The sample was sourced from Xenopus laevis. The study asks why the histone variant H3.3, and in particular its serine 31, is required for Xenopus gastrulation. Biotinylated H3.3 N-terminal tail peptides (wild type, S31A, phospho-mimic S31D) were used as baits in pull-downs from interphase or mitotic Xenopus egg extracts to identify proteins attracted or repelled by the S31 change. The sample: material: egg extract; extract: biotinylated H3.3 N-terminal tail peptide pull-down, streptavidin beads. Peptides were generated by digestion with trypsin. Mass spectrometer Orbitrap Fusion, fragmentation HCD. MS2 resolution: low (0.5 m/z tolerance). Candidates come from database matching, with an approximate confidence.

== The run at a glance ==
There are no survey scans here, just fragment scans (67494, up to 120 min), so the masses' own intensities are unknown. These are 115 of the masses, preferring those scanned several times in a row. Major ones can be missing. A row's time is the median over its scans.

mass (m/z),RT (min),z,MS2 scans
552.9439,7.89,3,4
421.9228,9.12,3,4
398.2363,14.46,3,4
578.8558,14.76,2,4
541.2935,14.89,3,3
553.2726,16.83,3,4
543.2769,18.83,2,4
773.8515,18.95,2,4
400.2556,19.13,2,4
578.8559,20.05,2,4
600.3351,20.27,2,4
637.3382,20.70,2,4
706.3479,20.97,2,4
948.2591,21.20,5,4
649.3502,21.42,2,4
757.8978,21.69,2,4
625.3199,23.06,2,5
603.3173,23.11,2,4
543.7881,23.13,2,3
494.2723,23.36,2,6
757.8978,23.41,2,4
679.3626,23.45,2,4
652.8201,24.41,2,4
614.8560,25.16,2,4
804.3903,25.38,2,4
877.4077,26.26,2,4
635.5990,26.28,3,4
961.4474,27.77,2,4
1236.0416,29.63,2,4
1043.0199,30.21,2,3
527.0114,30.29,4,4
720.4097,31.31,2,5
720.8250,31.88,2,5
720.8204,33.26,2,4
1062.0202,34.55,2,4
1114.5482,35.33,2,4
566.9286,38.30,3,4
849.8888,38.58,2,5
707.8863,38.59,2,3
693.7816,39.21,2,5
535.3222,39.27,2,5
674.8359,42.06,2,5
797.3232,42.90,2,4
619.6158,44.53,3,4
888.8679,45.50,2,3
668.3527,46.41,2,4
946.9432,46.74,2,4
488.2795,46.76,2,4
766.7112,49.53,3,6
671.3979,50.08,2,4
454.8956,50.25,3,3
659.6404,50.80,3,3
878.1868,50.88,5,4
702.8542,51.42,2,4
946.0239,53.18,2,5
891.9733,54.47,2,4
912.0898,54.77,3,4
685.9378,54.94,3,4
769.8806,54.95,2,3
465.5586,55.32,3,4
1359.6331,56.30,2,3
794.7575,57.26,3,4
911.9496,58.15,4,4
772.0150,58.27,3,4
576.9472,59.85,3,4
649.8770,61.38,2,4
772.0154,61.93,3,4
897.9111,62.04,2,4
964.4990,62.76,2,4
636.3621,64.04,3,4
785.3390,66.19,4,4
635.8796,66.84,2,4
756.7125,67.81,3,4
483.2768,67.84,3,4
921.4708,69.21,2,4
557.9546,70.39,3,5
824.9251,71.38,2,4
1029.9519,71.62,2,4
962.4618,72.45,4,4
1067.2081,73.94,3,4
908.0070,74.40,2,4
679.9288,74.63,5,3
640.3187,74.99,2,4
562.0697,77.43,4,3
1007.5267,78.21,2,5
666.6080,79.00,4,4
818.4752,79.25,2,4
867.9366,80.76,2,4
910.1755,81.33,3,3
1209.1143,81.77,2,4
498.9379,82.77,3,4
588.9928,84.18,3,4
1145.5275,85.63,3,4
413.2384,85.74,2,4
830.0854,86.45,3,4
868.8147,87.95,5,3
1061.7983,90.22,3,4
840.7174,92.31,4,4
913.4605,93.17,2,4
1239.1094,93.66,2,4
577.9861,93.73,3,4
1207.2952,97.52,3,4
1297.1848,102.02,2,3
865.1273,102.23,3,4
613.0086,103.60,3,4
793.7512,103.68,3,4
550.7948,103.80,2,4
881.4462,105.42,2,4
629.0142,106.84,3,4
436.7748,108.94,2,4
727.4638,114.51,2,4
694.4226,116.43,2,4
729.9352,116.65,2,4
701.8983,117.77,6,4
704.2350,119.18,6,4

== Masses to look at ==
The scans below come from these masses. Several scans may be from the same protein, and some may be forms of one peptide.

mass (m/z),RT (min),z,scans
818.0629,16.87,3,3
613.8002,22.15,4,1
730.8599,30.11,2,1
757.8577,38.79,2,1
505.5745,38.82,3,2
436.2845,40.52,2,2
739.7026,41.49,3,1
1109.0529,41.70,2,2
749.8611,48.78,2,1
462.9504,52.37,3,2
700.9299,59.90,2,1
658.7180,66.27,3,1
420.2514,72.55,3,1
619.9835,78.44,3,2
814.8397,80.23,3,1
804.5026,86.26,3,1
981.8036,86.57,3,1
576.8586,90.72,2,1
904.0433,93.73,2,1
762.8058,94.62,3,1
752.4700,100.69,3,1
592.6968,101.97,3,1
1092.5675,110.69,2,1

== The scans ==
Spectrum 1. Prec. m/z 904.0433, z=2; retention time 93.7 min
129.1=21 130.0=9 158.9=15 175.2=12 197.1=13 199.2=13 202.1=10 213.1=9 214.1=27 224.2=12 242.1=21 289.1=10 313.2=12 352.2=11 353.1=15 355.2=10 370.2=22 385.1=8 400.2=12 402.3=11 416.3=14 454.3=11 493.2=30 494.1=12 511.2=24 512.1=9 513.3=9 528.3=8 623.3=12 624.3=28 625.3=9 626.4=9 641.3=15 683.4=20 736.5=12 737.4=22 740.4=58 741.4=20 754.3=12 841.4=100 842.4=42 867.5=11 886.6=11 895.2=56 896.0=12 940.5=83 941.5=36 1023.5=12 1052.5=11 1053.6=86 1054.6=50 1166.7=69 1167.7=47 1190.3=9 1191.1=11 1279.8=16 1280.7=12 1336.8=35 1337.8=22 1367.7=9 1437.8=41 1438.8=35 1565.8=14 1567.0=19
Top candidate: QLQTGLLLVTGPLAINR
Assignment confidence: almost certain, 99%
Not ruled out: -
From: 60S ribosomal protein L6 (rpl6.L, A0A1L8I1W4)
Interpreted peaks:
  175.2 y1 +R
  289.1 y2 +N
  402.3 y3 +I
  683.4 y6 +PLA
  740.4 y7 +G
  841.4 y8 +T
  940.5 y9 +V
  1053.6 y10 +L
  1166.7 y11 +L
  1279.8 y12 +L
  1336.8 y13 +G
  1437.8 y14 +T
  1565.8 y15 +Q
  242.1 b2 +QL
  370.2 b3 +Q
  528.3 b5 +TG
  641.3 b6 +L
  754.3 b7 +L
  867.5 b8 +L
  385.1 y3-NH3
  224.2 b2-H2O
  352.2 b3-H2O
  353.1 b3-NH3
  454.3 b4-NH3
  511.2 b5-NH3
  623.3 b6-H2O
  624.3 b6-NH3
  736.5 b7-H2O
  737.4 b7-NH3
  214.1 a2
  895.2 parent-H2O++
  512.1 b5-NH3 M+1
  625.3 b6-NH3 M+1
  741.4 y7 M+1
  842.4 y8 M+1
  941.5 y9 M+1
  1054.6 y10 M+1
  1167.7 y11 M+1
  1280.7 y12 M+1
  1337.8 y13 M+1
  1438.8 y14 M+1

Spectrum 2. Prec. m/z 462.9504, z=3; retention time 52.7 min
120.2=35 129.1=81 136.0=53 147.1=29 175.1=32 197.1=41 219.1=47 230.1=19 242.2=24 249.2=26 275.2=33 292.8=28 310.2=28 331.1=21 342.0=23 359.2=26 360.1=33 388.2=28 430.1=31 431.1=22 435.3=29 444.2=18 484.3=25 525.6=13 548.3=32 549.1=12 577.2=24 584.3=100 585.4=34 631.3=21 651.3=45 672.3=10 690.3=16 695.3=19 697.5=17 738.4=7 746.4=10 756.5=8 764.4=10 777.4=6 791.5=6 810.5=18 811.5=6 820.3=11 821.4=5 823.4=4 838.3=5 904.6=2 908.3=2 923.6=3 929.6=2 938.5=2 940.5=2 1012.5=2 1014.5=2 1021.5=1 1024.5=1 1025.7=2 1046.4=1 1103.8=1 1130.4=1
Top candidate: FVDSQLLPVIKK
Assignment confidence: almost certain, 99%
Not ruled out: -
From: 60S ribosomal protein L6 (rpl6.L, A0A1L8I1W4)
Interpreted peaks:
  147.1 y1 +K
  275.2 y2 +K
  388.2 y3 +I
  584.3 y5 +PV
  292.8 y5++
  697.5 y6 +L
  810.5 y7 +L
  938.5 y8 +Q
  1025.7 y9 +S
  577.2 b5
  690.3 b6 +L
  129.1 y1-H2O
  672.3 b6-H2O
  219.1 a2
  120.2 immonium F
  585.4 y5 M+1
  811.5 y7 M+1

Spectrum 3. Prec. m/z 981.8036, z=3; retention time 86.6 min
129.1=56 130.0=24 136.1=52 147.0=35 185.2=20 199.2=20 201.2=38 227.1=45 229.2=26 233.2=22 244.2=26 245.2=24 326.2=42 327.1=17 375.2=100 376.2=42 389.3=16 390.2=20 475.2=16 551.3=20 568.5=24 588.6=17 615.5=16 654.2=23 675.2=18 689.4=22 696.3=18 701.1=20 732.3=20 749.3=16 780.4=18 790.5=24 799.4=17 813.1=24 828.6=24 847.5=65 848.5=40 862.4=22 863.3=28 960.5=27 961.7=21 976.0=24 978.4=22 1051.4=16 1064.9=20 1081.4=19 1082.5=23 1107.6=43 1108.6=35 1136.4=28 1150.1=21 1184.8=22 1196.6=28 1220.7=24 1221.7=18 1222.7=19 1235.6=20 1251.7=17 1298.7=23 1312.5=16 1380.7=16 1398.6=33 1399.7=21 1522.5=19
Top candidate: SDGPFSDESKGQYPEVIFLGTGSAVPMK
Assignment confidence: highly likely, 90%
Not ruled out: -
From: Zinc phosphodiesterase ELAC protein 2 (LOC108701025, A0A8J1LR48)
Interpreted peaks:
  147.0 y1 +K
  375.2 y3 +PM
  689.4 y7
  790.5 y8 +T
  847.5 y9 +G
  960.5 y10 +L
  1107.6 y11 +F
  1220.7 y12 +I
  863.3 y24+++
  1398.6 b13
  813.1 b15++ +PE
  862.4 b16++ +V
  129.1 y1-H2O
  1380.7 b13-H2O
  1235.6 b12 or b24++
  976.0 parent-H2O+++
  136.1 immonium Y
  848.5 y9 M+1
  961.7 y10 M+1
  1108.6 y11 M+1
  1221.7 y12 M+1
  1399.7 b13 M+1

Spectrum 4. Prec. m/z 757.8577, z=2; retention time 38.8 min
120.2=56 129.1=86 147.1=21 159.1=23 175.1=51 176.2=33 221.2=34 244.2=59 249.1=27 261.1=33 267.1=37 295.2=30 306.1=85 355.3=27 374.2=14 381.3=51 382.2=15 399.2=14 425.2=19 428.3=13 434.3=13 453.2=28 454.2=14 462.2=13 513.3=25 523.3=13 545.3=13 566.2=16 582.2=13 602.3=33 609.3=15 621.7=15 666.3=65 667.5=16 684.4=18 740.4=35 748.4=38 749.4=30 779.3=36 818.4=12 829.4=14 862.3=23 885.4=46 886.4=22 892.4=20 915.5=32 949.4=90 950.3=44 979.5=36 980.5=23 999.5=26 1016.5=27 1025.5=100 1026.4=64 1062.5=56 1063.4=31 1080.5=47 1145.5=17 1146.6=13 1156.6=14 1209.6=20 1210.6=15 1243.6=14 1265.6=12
Top candidate: SAFFLSNGM[+15.9949]YPHK
Assignment confidence: almost certain, 99%
Not ruled out: -
From: 60S ribosomal protein L6 (rpl6.L, A0A1L8I1W4)
Interpreted peaks:
  147.1 y1 +K
  381.3 y3 +PH
  748.4 y6 +GM[+15.9949]Y
  862.3 y7 +N
  949.4 y8 +S
  1062.5 y9 +L
  1209.6 y10 +F
  159.1 b2 +SA
  306.1 b3 +F
  453.2 b4 +F
  566.2 b5 +L
  129.1 y1-H2O
  267.1 y2-NH3
  425.2 a4
  120.2 immonium F
  382.2 y3 M+1
  950.3 y8 M+1
  1063.4 y9 M+1
  1210.6 y10 M+1

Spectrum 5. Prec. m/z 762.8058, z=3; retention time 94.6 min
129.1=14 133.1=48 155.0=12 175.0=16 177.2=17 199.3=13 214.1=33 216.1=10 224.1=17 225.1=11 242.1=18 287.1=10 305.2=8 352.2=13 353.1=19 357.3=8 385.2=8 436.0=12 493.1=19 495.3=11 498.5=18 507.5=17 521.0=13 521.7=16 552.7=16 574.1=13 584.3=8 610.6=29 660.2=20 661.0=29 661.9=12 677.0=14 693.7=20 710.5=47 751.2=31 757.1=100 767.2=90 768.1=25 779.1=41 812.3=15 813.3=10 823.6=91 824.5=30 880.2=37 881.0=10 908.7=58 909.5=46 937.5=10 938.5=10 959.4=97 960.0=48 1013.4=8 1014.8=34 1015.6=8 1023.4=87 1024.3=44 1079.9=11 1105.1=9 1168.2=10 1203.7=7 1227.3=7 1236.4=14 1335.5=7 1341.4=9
Top candidate: QLQTGLLLVTGPLAINRIPLR
Assignment confidence: almost certain, 99%
Not ruled out: -
From: 60S ribosomal protein L6 (rpl6.L, A0A1L8I1W4)
Interpreted peaks:
  175.0 y1 +R
  385.2 y3 +PL
  498.5 y4 +I
  610.6 y11++
  661.0 y12++ +T
  710.5 y13++ +V
  767.2 y14++ +L
  823.6 y15++ +L
  880.2 y16++ +L
  908.7 y17++ +G
  959.4 y18++ +T
  1023.4 y19++ +Q
  1079.9 y20++ +L
  242.1 b2 +QL
  224.1 b2-H2O
  352.2 b3-H2O
  353.1 b3-NH3
  1203.7 b12-H2O
  751.2 b15-H2O++
  214.1 a2
  757.1 parent-H2O+++

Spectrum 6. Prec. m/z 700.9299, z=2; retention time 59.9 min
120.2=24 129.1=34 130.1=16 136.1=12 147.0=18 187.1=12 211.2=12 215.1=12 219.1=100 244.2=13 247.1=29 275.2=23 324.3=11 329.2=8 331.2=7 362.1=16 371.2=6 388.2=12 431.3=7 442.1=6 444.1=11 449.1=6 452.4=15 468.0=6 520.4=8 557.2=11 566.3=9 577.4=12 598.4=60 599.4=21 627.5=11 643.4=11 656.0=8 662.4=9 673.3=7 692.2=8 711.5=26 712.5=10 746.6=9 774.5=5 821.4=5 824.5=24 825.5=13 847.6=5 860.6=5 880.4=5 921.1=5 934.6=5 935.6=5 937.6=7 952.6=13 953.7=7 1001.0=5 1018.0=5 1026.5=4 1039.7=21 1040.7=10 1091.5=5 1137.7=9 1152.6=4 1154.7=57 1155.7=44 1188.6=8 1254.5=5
Top candidate: FVDSQLLPLIKK
Assignment confidence: almost certain, 99%
Not ruled out: -
From: a variant or close relative of 60S ribosomal protein L6 (rpl6.L, A0A1L8I1W4)
Interpreted peaks:
  147.0 y1 +K
  275.2 y2 +K
  388.2 y3 +I
  598.4 y5 +PL
  711.5 y6 +L
  824.5 y7 +L
  952.6 y8 +Q
  1039.7 y9 +S
  520.4 y9++
  1154.7 y10 +D
  627.5 y11++ +V
  247.1 b2 +FV
  362.1 b3 +D
  449.1 b4 +S
  129.1 y1-H2O
  371.2 y3-NH3
  934.6 y8-H2O
  935.6 y8-NH3
  1137.7 y10-NH3
  431.3 b4-H2O
  673.3 b6-NH3
  219.1 a2
  599.4 y5 M+1
  712.5 y6 M+1
  825.5 y7 M+1
  953.7 y8 M+1
  1040.7 y9 M+1
  1155.7 y10 M+1

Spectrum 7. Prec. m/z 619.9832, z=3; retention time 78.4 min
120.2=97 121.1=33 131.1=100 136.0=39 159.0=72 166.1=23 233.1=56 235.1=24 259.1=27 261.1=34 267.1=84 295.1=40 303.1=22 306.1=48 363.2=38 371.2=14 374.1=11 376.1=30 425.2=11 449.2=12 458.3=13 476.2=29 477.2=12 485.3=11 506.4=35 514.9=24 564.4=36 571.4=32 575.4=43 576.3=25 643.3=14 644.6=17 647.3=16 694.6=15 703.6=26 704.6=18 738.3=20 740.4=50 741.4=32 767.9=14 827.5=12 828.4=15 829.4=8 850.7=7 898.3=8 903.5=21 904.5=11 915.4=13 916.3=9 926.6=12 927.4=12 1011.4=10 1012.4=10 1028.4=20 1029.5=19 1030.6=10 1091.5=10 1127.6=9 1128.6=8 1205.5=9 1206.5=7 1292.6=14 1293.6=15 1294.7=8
Relative to scan 4, the neutral mass is about 343.23 Da heavier. Shared peaks include scan 4's b2 and b3. Shifted by that mass: that scan's y6 to 1091.5 (y9 here), y7 to 1205.5 (y10 here), y8 to 1292.6 (y11 here).
Top candidate: SAFFLSNGMYPHKLVF
Assignment confidence: almost certain, 99%
Not ruled out: -
From: 60S ribosomal protein L6 (rpl6.L, A0A1L8I1W4)
Interpreted peaks:
  166.1 y1 +F
  506.4 y4 +KLV
  643.3 y5 +H
  740.4 y6 +P
  903.5 y7 +Y
  1091.5 y9 +GM
  1205.5 y10 +N
  1292.6 y11 +S
  647.3 y11++
  703.6 y12++ +L
  850.7 y14++ +FF
  159.0 b2 +SA
  306.1 b3 +F
  694.6 y12-H2O++
  767.9 y13-H2O++
  131.1 a2
  425.2 a4
  120.2 immonium F
  136.0 immonium Y
  904.5 y7 M+1
  1206.5 y10 M+1

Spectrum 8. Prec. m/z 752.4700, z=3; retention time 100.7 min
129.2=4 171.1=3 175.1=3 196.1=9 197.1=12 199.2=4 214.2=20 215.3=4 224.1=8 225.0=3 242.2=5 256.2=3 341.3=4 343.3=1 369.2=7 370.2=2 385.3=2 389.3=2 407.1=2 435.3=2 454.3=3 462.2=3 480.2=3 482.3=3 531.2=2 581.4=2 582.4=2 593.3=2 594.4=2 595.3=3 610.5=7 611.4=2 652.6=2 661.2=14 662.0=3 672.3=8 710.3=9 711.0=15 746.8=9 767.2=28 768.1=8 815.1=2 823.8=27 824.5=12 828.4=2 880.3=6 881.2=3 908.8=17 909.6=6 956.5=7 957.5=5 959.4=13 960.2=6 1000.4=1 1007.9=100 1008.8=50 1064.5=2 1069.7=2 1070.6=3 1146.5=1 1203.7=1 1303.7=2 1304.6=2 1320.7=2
Top candidate: QLPTGLLLVTGPLAINRIPLR
Assignment confidence: almost certain, 99%
Not ruled out: -
From: a variant or close relative of 60S ribosomal protein L6 (rpl6.L, A0A1L8I1W4)
Interpreted peaks:
  175.1 y1 +R
  385.3 y3 +PL
  1320.7 y12
  661.2 y12++
  710.3 y13++ +V
  767.2 y14++ +L
  823.8 y15++ +L
  880.3 y16++ +L
  908.8 y17++ +G
  959.4 y18++ +T
  1007.9 y19++ +P
  672.3 y19+++
  1064.5 y20++ +L
  242.2 b2 +QL
  224.1 b2-H2O
  214.2 a2
  746.8 parent-H2O+++

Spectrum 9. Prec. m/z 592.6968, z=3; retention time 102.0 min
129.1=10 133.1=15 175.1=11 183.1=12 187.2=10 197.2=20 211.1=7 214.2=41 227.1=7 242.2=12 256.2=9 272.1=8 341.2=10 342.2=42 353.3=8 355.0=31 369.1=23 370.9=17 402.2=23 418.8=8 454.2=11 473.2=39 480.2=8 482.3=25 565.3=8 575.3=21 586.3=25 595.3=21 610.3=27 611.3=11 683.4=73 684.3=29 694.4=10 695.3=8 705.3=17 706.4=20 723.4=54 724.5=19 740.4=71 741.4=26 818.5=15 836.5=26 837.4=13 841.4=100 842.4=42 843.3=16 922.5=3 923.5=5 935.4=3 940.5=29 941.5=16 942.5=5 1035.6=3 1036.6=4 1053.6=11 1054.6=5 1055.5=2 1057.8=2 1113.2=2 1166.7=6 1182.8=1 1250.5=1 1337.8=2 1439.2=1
Relative to scan 8, the neutral mass is about 479.32 Da lighter. Shared peaks include that scan's b2 and y1. Shifted by that mass: scan 8's y12 to 841.4 (y8 here).
Top candidate: QLPTGLLLVTGPLAINR
Assignment confidence: almost certain, 99%
Not ruled out: -
From: a variant or close relative of 60S ribosomal protein L6 (rpl6.L, A0A1L8I1W4)
Interpreted peaks:
  175.1 y1 +R
  402.2 y3 +IN
  473.2 y4 +A
  586.3 y5 +L
  683.4 y6 +P
  342.2 y6++
  740.4 y7 +G
  370.9 y7++
  841.4 y8 +T
  940.5 y9 +V
  1053.6 y10 +L
  1166.7 y11 +L
  242.2 b2 +QL
  610.3 b6
  723.4 b7 +L
  836.5 b8 +L
  418.8 b8++
  935.4 b9 +V
  1036.6 b10 +T
  272.1 y2-NH3
  922.5 y9-H2O
  923.5 y9-NH3
  1035.6 y10-H2O
  480.2 b5-NH3
  705.3 b7-H2O
  706.4 b7-NH3
  818.5 b8-H2O
  214.2 a2
  575.3 y11-NH3++ or y11-H2O++
  611.3 b6 M+1
  684.3 y6 M+1
  724.5 b7 M+1
  741.4 y7 M+1
  837.4 b8 M+1
  842.4 y8 M+1
  941.5 y9 M+1
  1054.6 y10 M+1

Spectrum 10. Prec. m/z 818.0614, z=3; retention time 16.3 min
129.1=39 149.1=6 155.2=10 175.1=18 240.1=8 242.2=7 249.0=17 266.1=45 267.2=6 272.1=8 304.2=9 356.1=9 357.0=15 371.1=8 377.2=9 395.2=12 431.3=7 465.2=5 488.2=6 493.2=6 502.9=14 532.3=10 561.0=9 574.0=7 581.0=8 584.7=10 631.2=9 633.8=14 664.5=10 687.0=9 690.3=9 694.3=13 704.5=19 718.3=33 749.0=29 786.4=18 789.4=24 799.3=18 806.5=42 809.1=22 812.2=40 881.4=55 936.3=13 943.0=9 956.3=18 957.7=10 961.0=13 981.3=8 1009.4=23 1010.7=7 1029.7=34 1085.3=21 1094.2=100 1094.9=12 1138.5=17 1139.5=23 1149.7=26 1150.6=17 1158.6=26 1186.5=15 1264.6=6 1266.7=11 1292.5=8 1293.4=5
Top candidate: HQEGEIFDTEKEKYSVTQQR
Assignment confidence: almost certain, 99%
Not ruled out: -
From: a variant or close relative of 60S ribosomal protein L6 (rpl6.L, A0A1L8I1W4)
Interpreted peaks:
  175.1 y1 +R
  431.3 y3 +QQ
  532.3 y4 +T
  631.2 y5 +V
  718.3 y6 +S
  881.4 y7 +Y
  1009.4 y8 +K
  1138.5 y9 +E
  1266.7 y10 +K
  633.8 y10++
  749.0 y12++ +TE
  806.5 y13++ +D
  1029.7 y17++
  687.0 y17+++
  1094.2 y18++ +E
  266.1 b2 +HQ
  395.2 b3 +E
  694.3 b6 +GEI
  956.3 b8 +FD
  1186.5 b10 +TE
  786.4 b13++ +KEK
  961.0 b16++ +YSV
  1139.5 b19++ +TQQ
  249.0 b2-NH3
  377.2 b3-H2O
  584.7 b10-H2O++
  812.2 parent-H2O+++

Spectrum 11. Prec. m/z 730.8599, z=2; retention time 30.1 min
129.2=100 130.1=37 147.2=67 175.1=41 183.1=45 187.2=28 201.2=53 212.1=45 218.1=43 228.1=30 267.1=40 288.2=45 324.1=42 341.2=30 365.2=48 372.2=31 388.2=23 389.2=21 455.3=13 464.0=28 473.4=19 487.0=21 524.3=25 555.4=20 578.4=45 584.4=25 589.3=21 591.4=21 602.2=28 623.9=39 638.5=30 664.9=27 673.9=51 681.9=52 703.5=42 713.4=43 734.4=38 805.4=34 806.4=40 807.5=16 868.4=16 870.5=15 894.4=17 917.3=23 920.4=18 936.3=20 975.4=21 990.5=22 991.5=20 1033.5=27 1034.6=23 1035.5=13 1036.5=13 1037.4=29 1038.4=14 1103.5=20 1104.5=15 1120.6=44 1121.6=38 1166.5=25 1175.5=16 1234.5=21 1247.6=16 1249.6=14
Top candidate: NPESNNAGVNVFAK
Assignment confidence: almost certain, 99%
Not ruled out: -
From: Chloride intracellular channel protein (clic1.L, Q6GP73)
Interpreted peaks:
  147.2 y1 +K
  218.1 y2 +A
  365.2 y3 +F
  578.4 y5 +NV
  734.4 y7 +GV
  805.4 y8 +A
  1033.5 y10 +NN
  1120.6 y11 +S
  1249.6 y12 +E
  673.9 y13++ +P
  212.1 b2 +NP
  341.2 b3 +E
  1103.5 y11-NH3
  664.9 y13-H2O++
  324.1 b3-NH3
  524.3 b5-H2O
  1104.5 y11-NH3 M+1
  1121.6 y11 M+1

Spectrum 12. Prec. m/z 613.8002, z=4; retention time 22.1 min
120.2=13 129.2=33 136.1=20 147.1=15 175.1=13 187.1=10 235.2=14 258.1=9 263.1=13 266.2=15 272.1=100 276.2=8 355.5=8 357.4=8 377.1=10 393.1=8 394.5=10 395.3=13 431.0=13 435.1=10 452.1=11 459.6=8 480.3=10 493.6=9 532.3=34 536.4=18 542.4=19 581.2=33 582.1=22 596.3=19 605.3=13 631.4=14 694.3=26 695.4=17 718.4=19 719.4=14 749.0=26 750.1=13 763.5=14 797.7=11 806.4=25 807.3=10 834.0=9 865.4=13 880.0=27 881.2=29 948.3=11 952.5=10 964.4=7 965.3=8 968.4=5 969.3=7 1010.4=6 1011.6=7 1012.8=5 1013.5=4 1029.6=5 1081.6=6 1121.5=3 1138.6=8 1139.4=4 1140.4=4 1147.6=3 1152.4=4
The same neutral mass as scan 10, at another charge, but 6 min later. Recurring here: that scan's y1, y4, y5, y6, y9, y12++, y13++ and y17++.
Top candidate: HQEGEIFDTEKEKYSVTQQR
Assignment confidence: almost certain, 99%
Not ruled out: -
From: a variant or close relative of 60S ribosomal protein L6 (rpl6.L, A0A1L8I1W4)
Interpreted peaks:
  175.1 y1 +R
  532.3 y4 +TQQ
  631.4 y5 +V
  718.4 y6 +S
  1138.6 y9 +EKY
  749.0 y12++ +TEK
  806.4 y13++ +D
  880.0 y14++ +F
  1029.6 y17++ +GEI
  266.2 b2 +HQ
  395.3 b3 +E
  452.1 b4 +G
  581.2 b5 +E
  694.3 b6 +I
  1011.6 b17++
  1121.5 y9-NH3
  377.1 b3-H2O
  435.1 b4-NH3
  136.1 immonium Y
  1139.4 y9 M+1

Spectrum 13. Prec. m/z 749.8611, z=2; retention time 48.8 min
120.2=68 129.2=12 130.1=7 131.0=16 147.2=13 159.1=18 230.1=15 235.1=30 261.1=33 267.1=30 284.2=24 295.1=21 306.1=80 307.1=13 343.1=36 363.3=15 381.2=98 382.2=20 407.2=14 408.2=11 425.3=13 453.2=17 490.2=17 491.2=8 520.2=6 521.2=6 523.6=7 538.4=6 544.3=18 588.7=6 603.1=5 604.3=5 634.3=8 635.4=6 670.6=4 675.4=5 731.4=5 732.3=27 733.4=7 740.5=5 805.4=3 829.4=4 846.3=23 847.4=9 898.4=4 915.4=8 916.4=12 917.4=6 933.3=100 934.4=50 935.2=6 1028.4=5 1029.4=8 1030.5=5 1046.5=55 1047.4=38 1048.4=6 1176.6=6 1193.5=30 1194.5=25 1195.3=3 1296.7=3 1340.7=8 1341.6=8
Relative to scan 4, the neutral mass is about 15.99 Da lighter. Shared peaks include that scan's b2, b3, b4, y1 and y3. Shifted by that mass: scan 4's y6 to 732.3, y7 to 846.3, y8 to 933.3, y9 to 1046.5, y10 to 1193.5.
Top candidate: SAFFLSNGMYPHK
Assignment confidence: almost certain, 99%
Not ruled out: -
From: 60S ribosomal protein L6 (rpl6.L, A0A1L8I1W4)
Interpreted peaks:
  147.2 y1 +K
  284.2 y2 +H
  381.2 y3 +P
  544.3 y4 +Y
  675.4 y5 +M
  732.3 y6 +G
  846.3 y7 +N
  933.3 y8 +S
  1046.5 y9 +L
  523.6 y9++
  1193.5 y10 +F
  1340.7 y11 +F
  159.1 b2 +SA
  306.1 b3 +F
  453.2 b4 +F
  267.1 y2-NH3
  363.3 y3-H2O
  829.4 y7-NH3
  915.4 y8-H2O
  916.4 y8-NH3
  1028.4 y9-H2O
  1029.4 y9-NH3
  1176.6 y10-NH3
  131.0 a2
  425.3 a4
  120.2 immonium F
  382.2 y3 M+1
  733.4 y6 M+1
  847.4 y7 M+1
  917.4 y8-NH3 M+1
  934.4 y8 M+1
  1030.5 y9-NH3 M+1
  1047.4 y9 M+1
  1194.5 y10 M+1
  1341.6 y11 M+1

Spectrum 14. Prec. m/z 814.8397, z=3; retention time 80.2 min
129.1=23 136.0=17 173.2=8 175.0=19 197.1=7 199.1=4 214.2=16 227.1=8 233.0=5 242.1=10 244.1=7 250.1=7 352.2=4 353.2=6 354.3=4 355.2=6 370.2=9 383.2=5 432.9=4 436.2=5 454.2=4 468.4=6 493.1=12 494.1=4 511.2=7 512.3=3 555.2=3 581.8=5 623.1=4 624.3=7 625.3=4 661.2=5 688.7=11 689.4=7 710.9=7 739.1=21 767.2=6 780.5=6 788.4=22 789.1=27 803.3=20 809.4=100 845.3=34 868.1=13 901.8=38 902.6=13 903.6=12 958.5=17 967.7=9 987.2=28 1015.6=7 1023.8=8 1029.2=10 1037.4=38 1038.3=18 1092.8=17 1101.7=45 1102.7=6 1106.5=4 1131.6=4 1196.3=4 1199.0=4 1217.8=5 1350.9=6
Against scan 5, the neutral mass is about 156.10 Da heavier. The peaks in common include scan 5's b2 and y1. Moved by the same mass, divided by the ion's charge: that scan's y11++ to 688.7 (y12++ here), y12++ to 739.1 (y13++ here), y13++ to 788.4 (y14++ here), y14++ to 845.3 (y15++ here), y15++ to 901.8 (y16++ here).
Top candidate: QLQTGLLLVTGPLAINRIPLRR
Assignment confidence: almost certain, 99%
Not ruled out: -
From: 60S ribosomal protein L6 (rpl6.L, A0A1L8I1W4)
Interpreted peaks:
  175.0 y1 +R
  688.7 y12++
  739.1 y13++ +T
  493.1 y13+++
  788.4 y14++ +V
  845.3 y15++ +L
  901.8 y16++ +L
  958.5 y17++ +L
  242.1 b2 +QL
  370.2 b3 +Q
  352.2 b3-H2O
  353.2 b3-NH3
  454.2 b4-NH3
  511.2 b5-NH3
  624.3 b6-NH3
  1106.5 b11-H2O
  214.2 a2
  1037.4 y8 or y19++
  512.3 b5-NH3 M+1

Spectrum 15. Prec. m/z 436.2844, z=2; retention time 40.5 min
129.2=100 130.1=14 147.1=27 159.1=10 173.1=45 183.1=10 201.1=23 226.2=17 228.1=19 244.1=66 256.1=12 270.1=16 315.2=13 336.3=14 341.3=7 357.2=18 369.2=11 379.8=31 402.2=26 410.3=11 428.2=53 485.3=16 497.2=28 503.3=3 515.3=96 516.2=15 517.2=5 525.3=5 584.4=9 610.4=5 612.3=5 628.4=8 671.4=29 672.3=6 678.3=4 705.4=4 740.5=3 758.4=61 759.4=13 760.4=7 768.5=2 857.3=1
Top candidate: ISSVKIPK
Assignment confidence: almost certain, 99%
Not ruled out: -
From: 60S ribosomal protein L6 (rpl6.L, A0A1L8I1W4)
Interpreted peaks:
  147.1 y1 +K
  244.1 y2 +P
  357.2 y3 +I
  485.3 y4 +K
  584.4 y5 +V
  671.4 y6 +S
  336.3 y6++
  758.4 y7 +S
  379.8 y7++
  201.1 b2 +IS
  515.3 b5 +SVK
  628.4 b6 +I
  129.2 y1-H2O
  226.2 y2-H2O
  740.5 y7-H2O
  183.1 b2-H2O
  270.1 b3-H2O
  369.2 b4-H2O
  497.2 b5-H2O
  610.4 b6-H2O
  173.1 a2
  428.2 parent-NH3++
  516.2 b5 M+1
  672.3 y6 M+1
  759.4 y7 M+1

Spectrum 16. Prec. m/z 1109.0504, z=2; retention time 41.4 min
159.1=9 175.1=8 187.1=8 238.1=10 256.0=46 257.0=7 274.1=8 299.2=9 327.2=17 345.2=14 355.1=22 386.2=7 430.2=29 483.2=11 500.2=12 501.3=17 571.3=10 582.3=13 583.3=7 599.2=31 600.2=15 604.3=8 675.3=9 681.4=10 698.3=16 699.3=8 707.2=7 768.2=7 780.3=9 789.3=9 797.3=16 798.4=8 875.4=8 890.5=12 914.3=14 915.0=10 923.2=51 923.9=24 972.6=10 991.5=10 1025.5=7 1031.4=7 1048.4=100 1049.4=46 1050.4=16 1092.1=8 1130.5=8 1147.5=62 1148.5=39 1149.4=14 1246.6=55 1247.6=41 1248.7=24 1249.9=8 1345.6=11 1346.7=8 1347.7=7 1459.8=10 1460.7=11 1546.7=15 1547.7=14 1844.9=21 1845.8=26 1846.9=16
Top candidate: VSSVPSNSNVVVGTTNACAPSAR
Assignment confidence: almost certain, 99%
Not ruled out: -
Interpreted peaks:
  175.1 y1 +R
  430.2 y4 +PSA
  501.3 y5 +A
  604.3 y6 +C
  675.3 y7 +A
  789.3 y8 +N
  890.5 y9 +T
  991.5 y10 +T
  1048.4 y11 +G
  1147.5 y12 +V
  1246.6 y13 +V
  1345.6 y14 +V
  1459.8 y15 +N
  1546.7 y16 +S
  1844.9 y19 +PSN
  923.2 y19++
  972.6 y20++ +V
  187.1 b2 +VS
  274.1 b3 +S
  483.2 y5-H2O
  1031.4 y11-NH3
  1130.5 y12-NH3
  256.0 b3-H2O
  355.1 b4-H2O
  159.1 a2
  345.2 a4
  1049.4 y11 M+1
  1148.5 y12 M+1
  1247.6 y13 M+1
  1346.7 y14 M+1
  1547.7 y16 M+1
  1845.8 y19 M+1

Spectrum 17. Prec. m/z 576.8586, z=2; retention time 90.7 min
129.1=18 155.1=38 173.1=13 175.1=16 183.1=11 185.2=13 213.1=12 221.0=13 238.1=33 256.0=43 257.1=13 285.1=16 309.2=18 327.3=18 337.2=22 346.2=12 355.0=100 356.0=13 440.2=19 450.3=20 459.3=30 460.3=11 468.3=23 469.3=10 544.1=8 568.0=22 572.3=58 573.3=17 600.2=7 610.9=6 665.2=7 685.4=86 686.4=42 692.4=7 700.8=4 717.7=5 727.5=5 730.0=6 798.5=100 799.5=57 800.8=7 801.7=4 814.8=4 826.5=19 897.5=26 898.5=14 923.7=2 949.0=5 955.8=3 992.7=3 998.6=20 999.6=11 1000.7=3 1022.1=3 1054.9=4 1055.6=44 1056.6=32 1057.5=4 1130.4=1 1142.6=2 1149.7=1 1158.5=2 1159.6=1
Top candidate: PGTVLILLNGR
Assignment confidence: almost certain, 99%
Not ruled out: -
From: 60S ribosomal protein L6 (rpl6.L, A0A1L8I1W4)
Interpreted peaks:
  175.1 y1 +R
  346.2 y3 +NG
  459.3 y4 +L
  572.3 y5 +L
  685.4 y6 +I
  798.5 y7 +L
  897.5 y8 +V
  998.6 y9 +T
  1055.6 y10 +G
  155.1 b2 +PG
  256.0 b3 +T
  355.0 b4 +V
  468.3 b5 +L
  238.1 b3-H2O
  337.2 b4-H2O
  450.3 b5-H2O
  327.3 a4
  440.2 a5
  568.0 parent-H2O++
  356.0 b4 M+1
  460.3 y4 M+1
  573.3 y5 M+1
  686.4 y6 M+1
  799.5 y7 M+1
  898.5 y8 M+1
  999.6 y9 M+1
  1056.6 y10 M+1

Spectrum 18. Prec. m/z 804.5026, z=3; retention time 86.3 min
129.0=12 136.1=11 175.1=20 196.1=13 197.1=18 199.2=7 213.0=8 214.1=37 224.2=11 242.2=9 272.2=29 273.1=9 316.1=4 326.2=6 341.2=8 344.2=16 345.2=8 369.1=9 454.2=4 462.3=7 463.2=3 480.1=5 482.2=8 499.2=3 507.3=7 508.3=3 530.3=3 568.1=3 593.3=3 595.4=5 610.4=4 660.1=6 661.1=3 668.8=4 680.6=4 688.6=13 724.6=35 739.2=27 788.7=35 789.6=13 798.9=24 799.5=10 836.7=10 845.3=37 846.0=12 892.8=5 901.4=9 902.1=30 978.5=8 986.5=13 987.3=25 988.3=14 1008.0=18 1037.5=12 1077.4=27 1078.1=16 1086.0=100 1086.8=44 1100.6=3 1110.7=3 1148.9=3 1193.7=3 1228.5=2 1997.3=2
Against scan 8, this peptide measures about 156.10 Da heavier. Shared peaks include that scan's b2 and y1. Shifted by that mass, divided by the ion's charge: scan 8's y12++ to 739.2 (y13++ here), y13++ to 788.7 (y14++ here), y14++ to 845.3 (y15++ here), y15++ to 901.4 (y16++ here), y17++ to 986.5 (y18++ here).
Top candidate: QLPTGLLLVTGPLAINRIPLRR
Assignment confidence: almost certain, 99%
Not ruled out: -
From: a variant or close relative of 60S ribosomal protein L6 (rpl6.L, A0A1L8I1W4)
Interpreted peaks:
  175.1 y1 +R
  660.1 y11++
  688.6 y12++ +G
  739.2 y13++ +T
  788.7 y14++ +V
  845.3 y15++ +L
  901.4 y16++ +L
  986.5 y18++ +GL
  1086.0 y20++ +PT
  724.6 y20+++
  242.2 b2 +QL
  610.4 b6
  892.8 y16-H2O++
  224.2 b2-H2O
  480.1 b5-NH3
  593.3 b6-NH3
  214.1 a2
  836.7 b8 or y15-NH3++
  1037.5 y19++ or y8
  798.9 parent-H2O+++

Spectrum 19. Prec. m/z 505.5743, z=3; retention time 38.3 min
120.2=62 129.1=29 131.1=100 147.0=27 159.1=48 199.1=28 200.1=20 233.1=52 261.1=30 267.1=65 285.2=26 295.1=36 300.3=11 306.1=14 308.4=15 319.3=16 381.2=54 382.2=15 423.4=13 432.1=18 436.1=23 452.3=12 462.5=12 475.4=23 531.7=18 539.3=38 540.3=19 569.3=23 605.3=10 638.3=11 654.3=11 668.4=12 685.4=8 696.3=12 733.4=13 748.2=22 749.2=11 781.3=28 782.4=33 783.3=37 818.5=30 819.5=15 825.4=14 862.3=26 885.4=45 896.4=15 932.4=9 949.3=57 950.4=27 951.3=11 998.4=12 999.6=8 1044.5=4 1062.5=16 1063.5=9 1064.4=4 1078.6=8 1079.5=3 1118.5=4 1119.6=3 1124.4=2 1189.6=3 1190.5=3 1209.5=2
Same neutral mass as scan 4, at another charge and at about the same time. The peaks in common include that scan's b3, y1, y3, y6, y7, y8, y9 and y10.
Top candidate: SAFFLSNGM[+15.9949]YPHK
Assignment confidence: almost certain, 99%
Not ruled out: -
From: 60S ribosomal protein L6 (rpl6.L, A0A1L8I1W4)
Interpreted peaks:
  147.0 y1 +K
  381.2 y3 +PH
  748.2 y6 +GM[+15.9949]Y
  862.3 y7 +N
  432.1 y7++
  949.3 y8 +S
  475.4 y8++
  1062.5 y9 +L
  531.7 y9++
  1209.5 y10 +F
  605.3 y10++
  159.1 b2 +SA
  306.1 b3 +F
  129.1 y1-H2O
  267.1 y2-NH3
  1044.5 y9-H2O
  131.1 a2
  120.2 immonium F
  382.2 y3 M+1
  749.2 y6 M+1
  950.4 y8 M+1
  1063.5 y9 M+1

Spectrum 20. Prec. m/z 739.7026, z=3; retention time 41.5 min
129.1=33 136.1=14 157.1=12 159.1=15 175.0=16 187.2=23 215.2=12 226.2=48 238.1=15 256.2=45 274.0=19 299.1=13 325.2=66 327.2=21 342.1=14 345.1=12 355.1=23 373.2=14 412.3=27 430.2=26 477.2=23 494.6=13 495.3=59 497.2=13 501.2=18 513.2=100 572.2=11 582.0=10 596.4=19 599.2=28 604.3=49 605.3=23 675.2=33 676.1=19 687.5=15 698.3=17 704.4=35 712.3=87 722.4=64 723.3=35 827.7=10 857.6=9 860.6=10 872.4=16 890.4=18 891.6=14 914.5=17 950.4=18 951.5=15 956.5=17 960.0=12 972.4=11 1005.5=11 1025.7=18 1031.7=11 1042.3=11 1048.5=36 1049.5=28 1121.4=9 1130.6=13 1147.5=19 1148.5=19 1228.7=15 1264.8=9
Same neutral mass as scan 16, in a different charge state and at about the same time. The peaks in common include that scan's y4, y5, y6, y7, y9, y11, y12 and y20++.
Top candidate: VSSVPSNSNVVVGTTNACAPSAR
Assignment confidence: almost certain, 99%
Not ruled out: -
Interpreted peaks:
  175.0 y1 +R
  430.2 y4 +PSA
  501.2 y5 +A
  604.3 y6 +C
  675.2 y7 +A
  890.4 y9 +TN
  1048.5 y11 +GT
  1147.5 y12 +V
  972.4 y20++
  187.2 b2 +VS
  274.0 b3 +S
  373.2 b4 +V
  872.4 b9
  157.1 y1-H2O
  412.3 y4-H2O
  1130.6 y12-NH3
  256.2 b3-H2O
  355.1 b4-H2O
  159.1 a2
  605.3 y6 M+1
  676.1 y7 M+1
  1049.5 y11 M+1

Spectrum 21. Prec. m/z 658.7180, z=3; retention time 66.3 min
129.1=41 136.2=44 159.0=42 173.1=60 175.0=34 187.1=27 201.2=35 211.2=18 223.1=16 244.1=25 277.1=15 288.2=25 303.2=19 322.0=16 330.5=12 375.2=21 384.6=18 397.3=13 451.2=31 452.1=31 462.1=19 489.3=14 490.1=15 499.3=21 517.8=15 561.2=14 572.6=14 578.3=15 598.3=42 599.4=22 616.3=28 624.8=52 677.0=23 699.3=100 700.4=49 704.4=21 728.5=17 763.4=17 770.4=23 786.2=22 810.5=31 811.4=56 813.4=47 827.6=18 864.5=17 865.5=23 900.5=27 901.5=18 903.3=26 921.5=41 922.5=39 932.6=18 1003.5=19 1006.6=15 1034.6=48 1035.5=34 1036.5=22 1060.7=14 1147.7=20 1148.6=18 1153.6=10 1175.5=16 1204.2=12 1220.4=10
Top candidate: KGPNIVGPTGLIQPIADGVK
Assignment confidence: about even, 50%
Not ruled out: KGPNIVGPTGLLQPIADGVK (about even, 50%)
The I/L forms fit the peaks equally well.
From: NADH-ubiquinone oxidoreductase chain 1 (mt-nd1, P03890)
Interpreted peaks, taking the likeliest candidate:
  303.2 y3 +GVK
  489.3 y5 +AD
  699.3 y7 +PI
  397.3 b4
  763.4 b8
  864.5 b9 +T
  921.5 b10 +G
  1034.6 b11 +L
  517.8 b11++
  1147.7 b12 +I
  865.5 b18++
  129.1 y1-H2O
  827.6 y8 or b17-H2O++
  700.4 y7 M+1
  1035.5 b11 M+1
  1148.6 b12 M+1

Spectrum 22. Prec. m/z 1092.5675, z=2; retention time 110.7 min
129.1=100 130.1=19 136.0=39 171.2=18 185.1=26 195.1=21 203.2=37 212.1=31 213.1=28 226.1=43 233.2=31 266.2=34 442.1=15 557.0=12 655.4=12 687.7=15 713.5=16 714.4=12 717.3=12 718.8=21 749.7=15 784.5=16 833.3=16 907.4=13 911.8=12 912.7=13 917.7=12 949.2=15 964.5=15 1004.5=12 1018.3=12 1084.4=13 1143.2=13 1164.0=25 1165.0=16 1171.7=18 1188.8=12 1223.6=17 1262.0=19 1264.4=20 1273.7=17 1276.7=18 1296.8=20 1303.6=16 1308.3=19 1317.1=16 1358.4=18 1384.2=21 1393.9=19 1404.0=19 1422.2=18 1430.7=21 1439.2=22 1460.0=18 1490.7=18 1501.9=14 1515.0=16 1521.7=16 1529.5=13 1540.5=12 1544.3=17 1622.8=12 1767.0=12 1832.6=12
Top candidate: unassigned

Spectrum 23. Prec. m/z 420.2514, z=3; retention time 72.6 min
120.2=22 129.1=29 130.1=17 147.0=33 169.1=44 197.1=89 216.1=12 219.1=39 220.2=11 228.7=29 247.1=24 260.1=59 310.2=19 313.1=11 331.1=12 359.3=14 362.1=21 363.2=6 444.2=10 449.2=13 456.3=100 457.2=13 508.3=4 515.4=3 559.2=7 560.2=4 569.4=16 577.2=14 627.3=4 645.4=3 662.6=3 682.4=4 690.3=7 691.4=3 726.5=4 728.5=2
Compared with scan 2, this peptide measures about 128.10 Da lighter. Shared peaks include that scan's b5, b6 and y1. Moved by the same mass, divided by the ion's charge: scan 2's y3 to 260.1 (y2 here), y5 to 456.3 (y4 here), y5++ to 228.7 (y4++ here), y6 to 569.4 (y5 here), y7 to 682.4 (y6 here).
Top candidate: FVDSQLLPVIK
Assignment confidence: almost certain, 99%
Not ruled out: -
From: 60S ribosomal protein L6 (rpl6.L, A0A1L8I1W4)
Interpreted peaks:
  147.0 y1 +K
  260.1 y2 +I
  359.3 y3 +V
  456.3 y4 +P
  228.7 y4++
  569.4 y5 +L
  682.4 y6 +L
  247.1 b2 +FV
  362.1 b3 +D
  449.2 b4 +S
  577.2 b5 +Q
  690.3 b6 +L
  129.1 y1-H2O
  559.2 b5-H2O
  219.1 a2
  363.2 b3 M+1
  457.2 y4 M+1
  691.4 b6 M+1

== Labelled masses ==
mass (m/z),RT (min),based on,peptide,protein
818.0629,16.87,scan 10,HQEGEIFDTEKEKYSVTQQR,a variant or close relative of rpl6.L
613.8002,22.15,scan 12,HQEGEIFDTEKEKYSVTQQR,a variant or close relative of rpl6.L
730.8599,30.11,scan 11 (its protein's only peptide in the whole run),NPESNNAGVNVFAK,clic1.L (rests on one peptide)
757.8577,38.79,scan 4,SAFFLSNGM[+15.9949]YPHK,rpl6.L
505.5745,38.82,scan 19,SAFFLSNGM[+15.9949]YPHK,rpl6.L
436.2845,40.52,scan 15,ISSVKIPK,rpl6.L
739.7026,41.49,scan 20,VSSVPSNSNVVVGTTNACAPSAR,-
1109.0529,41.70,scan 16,VSSVPSNSNVVVGTTNACAPSAR,-
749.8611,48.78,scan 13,SAFFLSNGMYPHK,rpl6.L
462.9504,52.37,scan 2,FVDSQLLPVIKK,rpl6.L
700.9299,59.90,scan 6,FVDSQLLPLIKK,a variant or close relative of rpl6.L
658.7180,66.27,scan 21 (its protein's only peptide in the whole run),KGPNIVGPTGLIQPIADGVK (I or L uncertain),mt-nd1 (rests on one peptide)
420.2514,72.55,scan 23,FVDSQLLPVIK,rpl6.L
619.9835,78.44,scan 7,SAFFLSNGMYPHKLVF,rpl6.L
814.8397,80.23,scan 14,QLQTGLLLVTGPLAINRIPLRR,rpl6.L
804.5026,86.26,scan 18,QLPTGLLLVTGPLAINRIPLRR,a variant or close relative of rpl6.L
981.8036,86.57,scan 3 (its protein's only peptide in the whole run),SDGPFSDESKGQYPEVIFLGTGSAVPMK,Zinc phosphodiesterase ELAC protein 2 (A0A8J1LR48) (rests on one peptide)
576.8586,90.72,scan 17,PGTVLILLNGR,rpl6.L
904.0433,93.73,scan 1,QLQTGLLLVTGPLAINR,rpl6.L
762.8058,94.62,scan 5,QLQTGLLLVTGPLAINRIPLR,rpl6.L
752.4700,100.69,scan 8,QLPTGLLLVTGPLAINRIPLR,a variant or close relative of rpl6.L
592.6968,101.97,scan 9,QLPTGLLLVTGPLAINR,a variant or close relative of rpl6.L
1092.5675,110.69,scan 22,unknown,-

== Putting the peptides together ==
- Scans 1, 2, 4, 5, 6, 7, 8, 9, 10, 12, 13, 14, 15, 17, 18, 19 and 23: 14 peptides of 60S ribosomal protein L6 (rpl6.L, A0A1L8I1W4) or of its close relatives.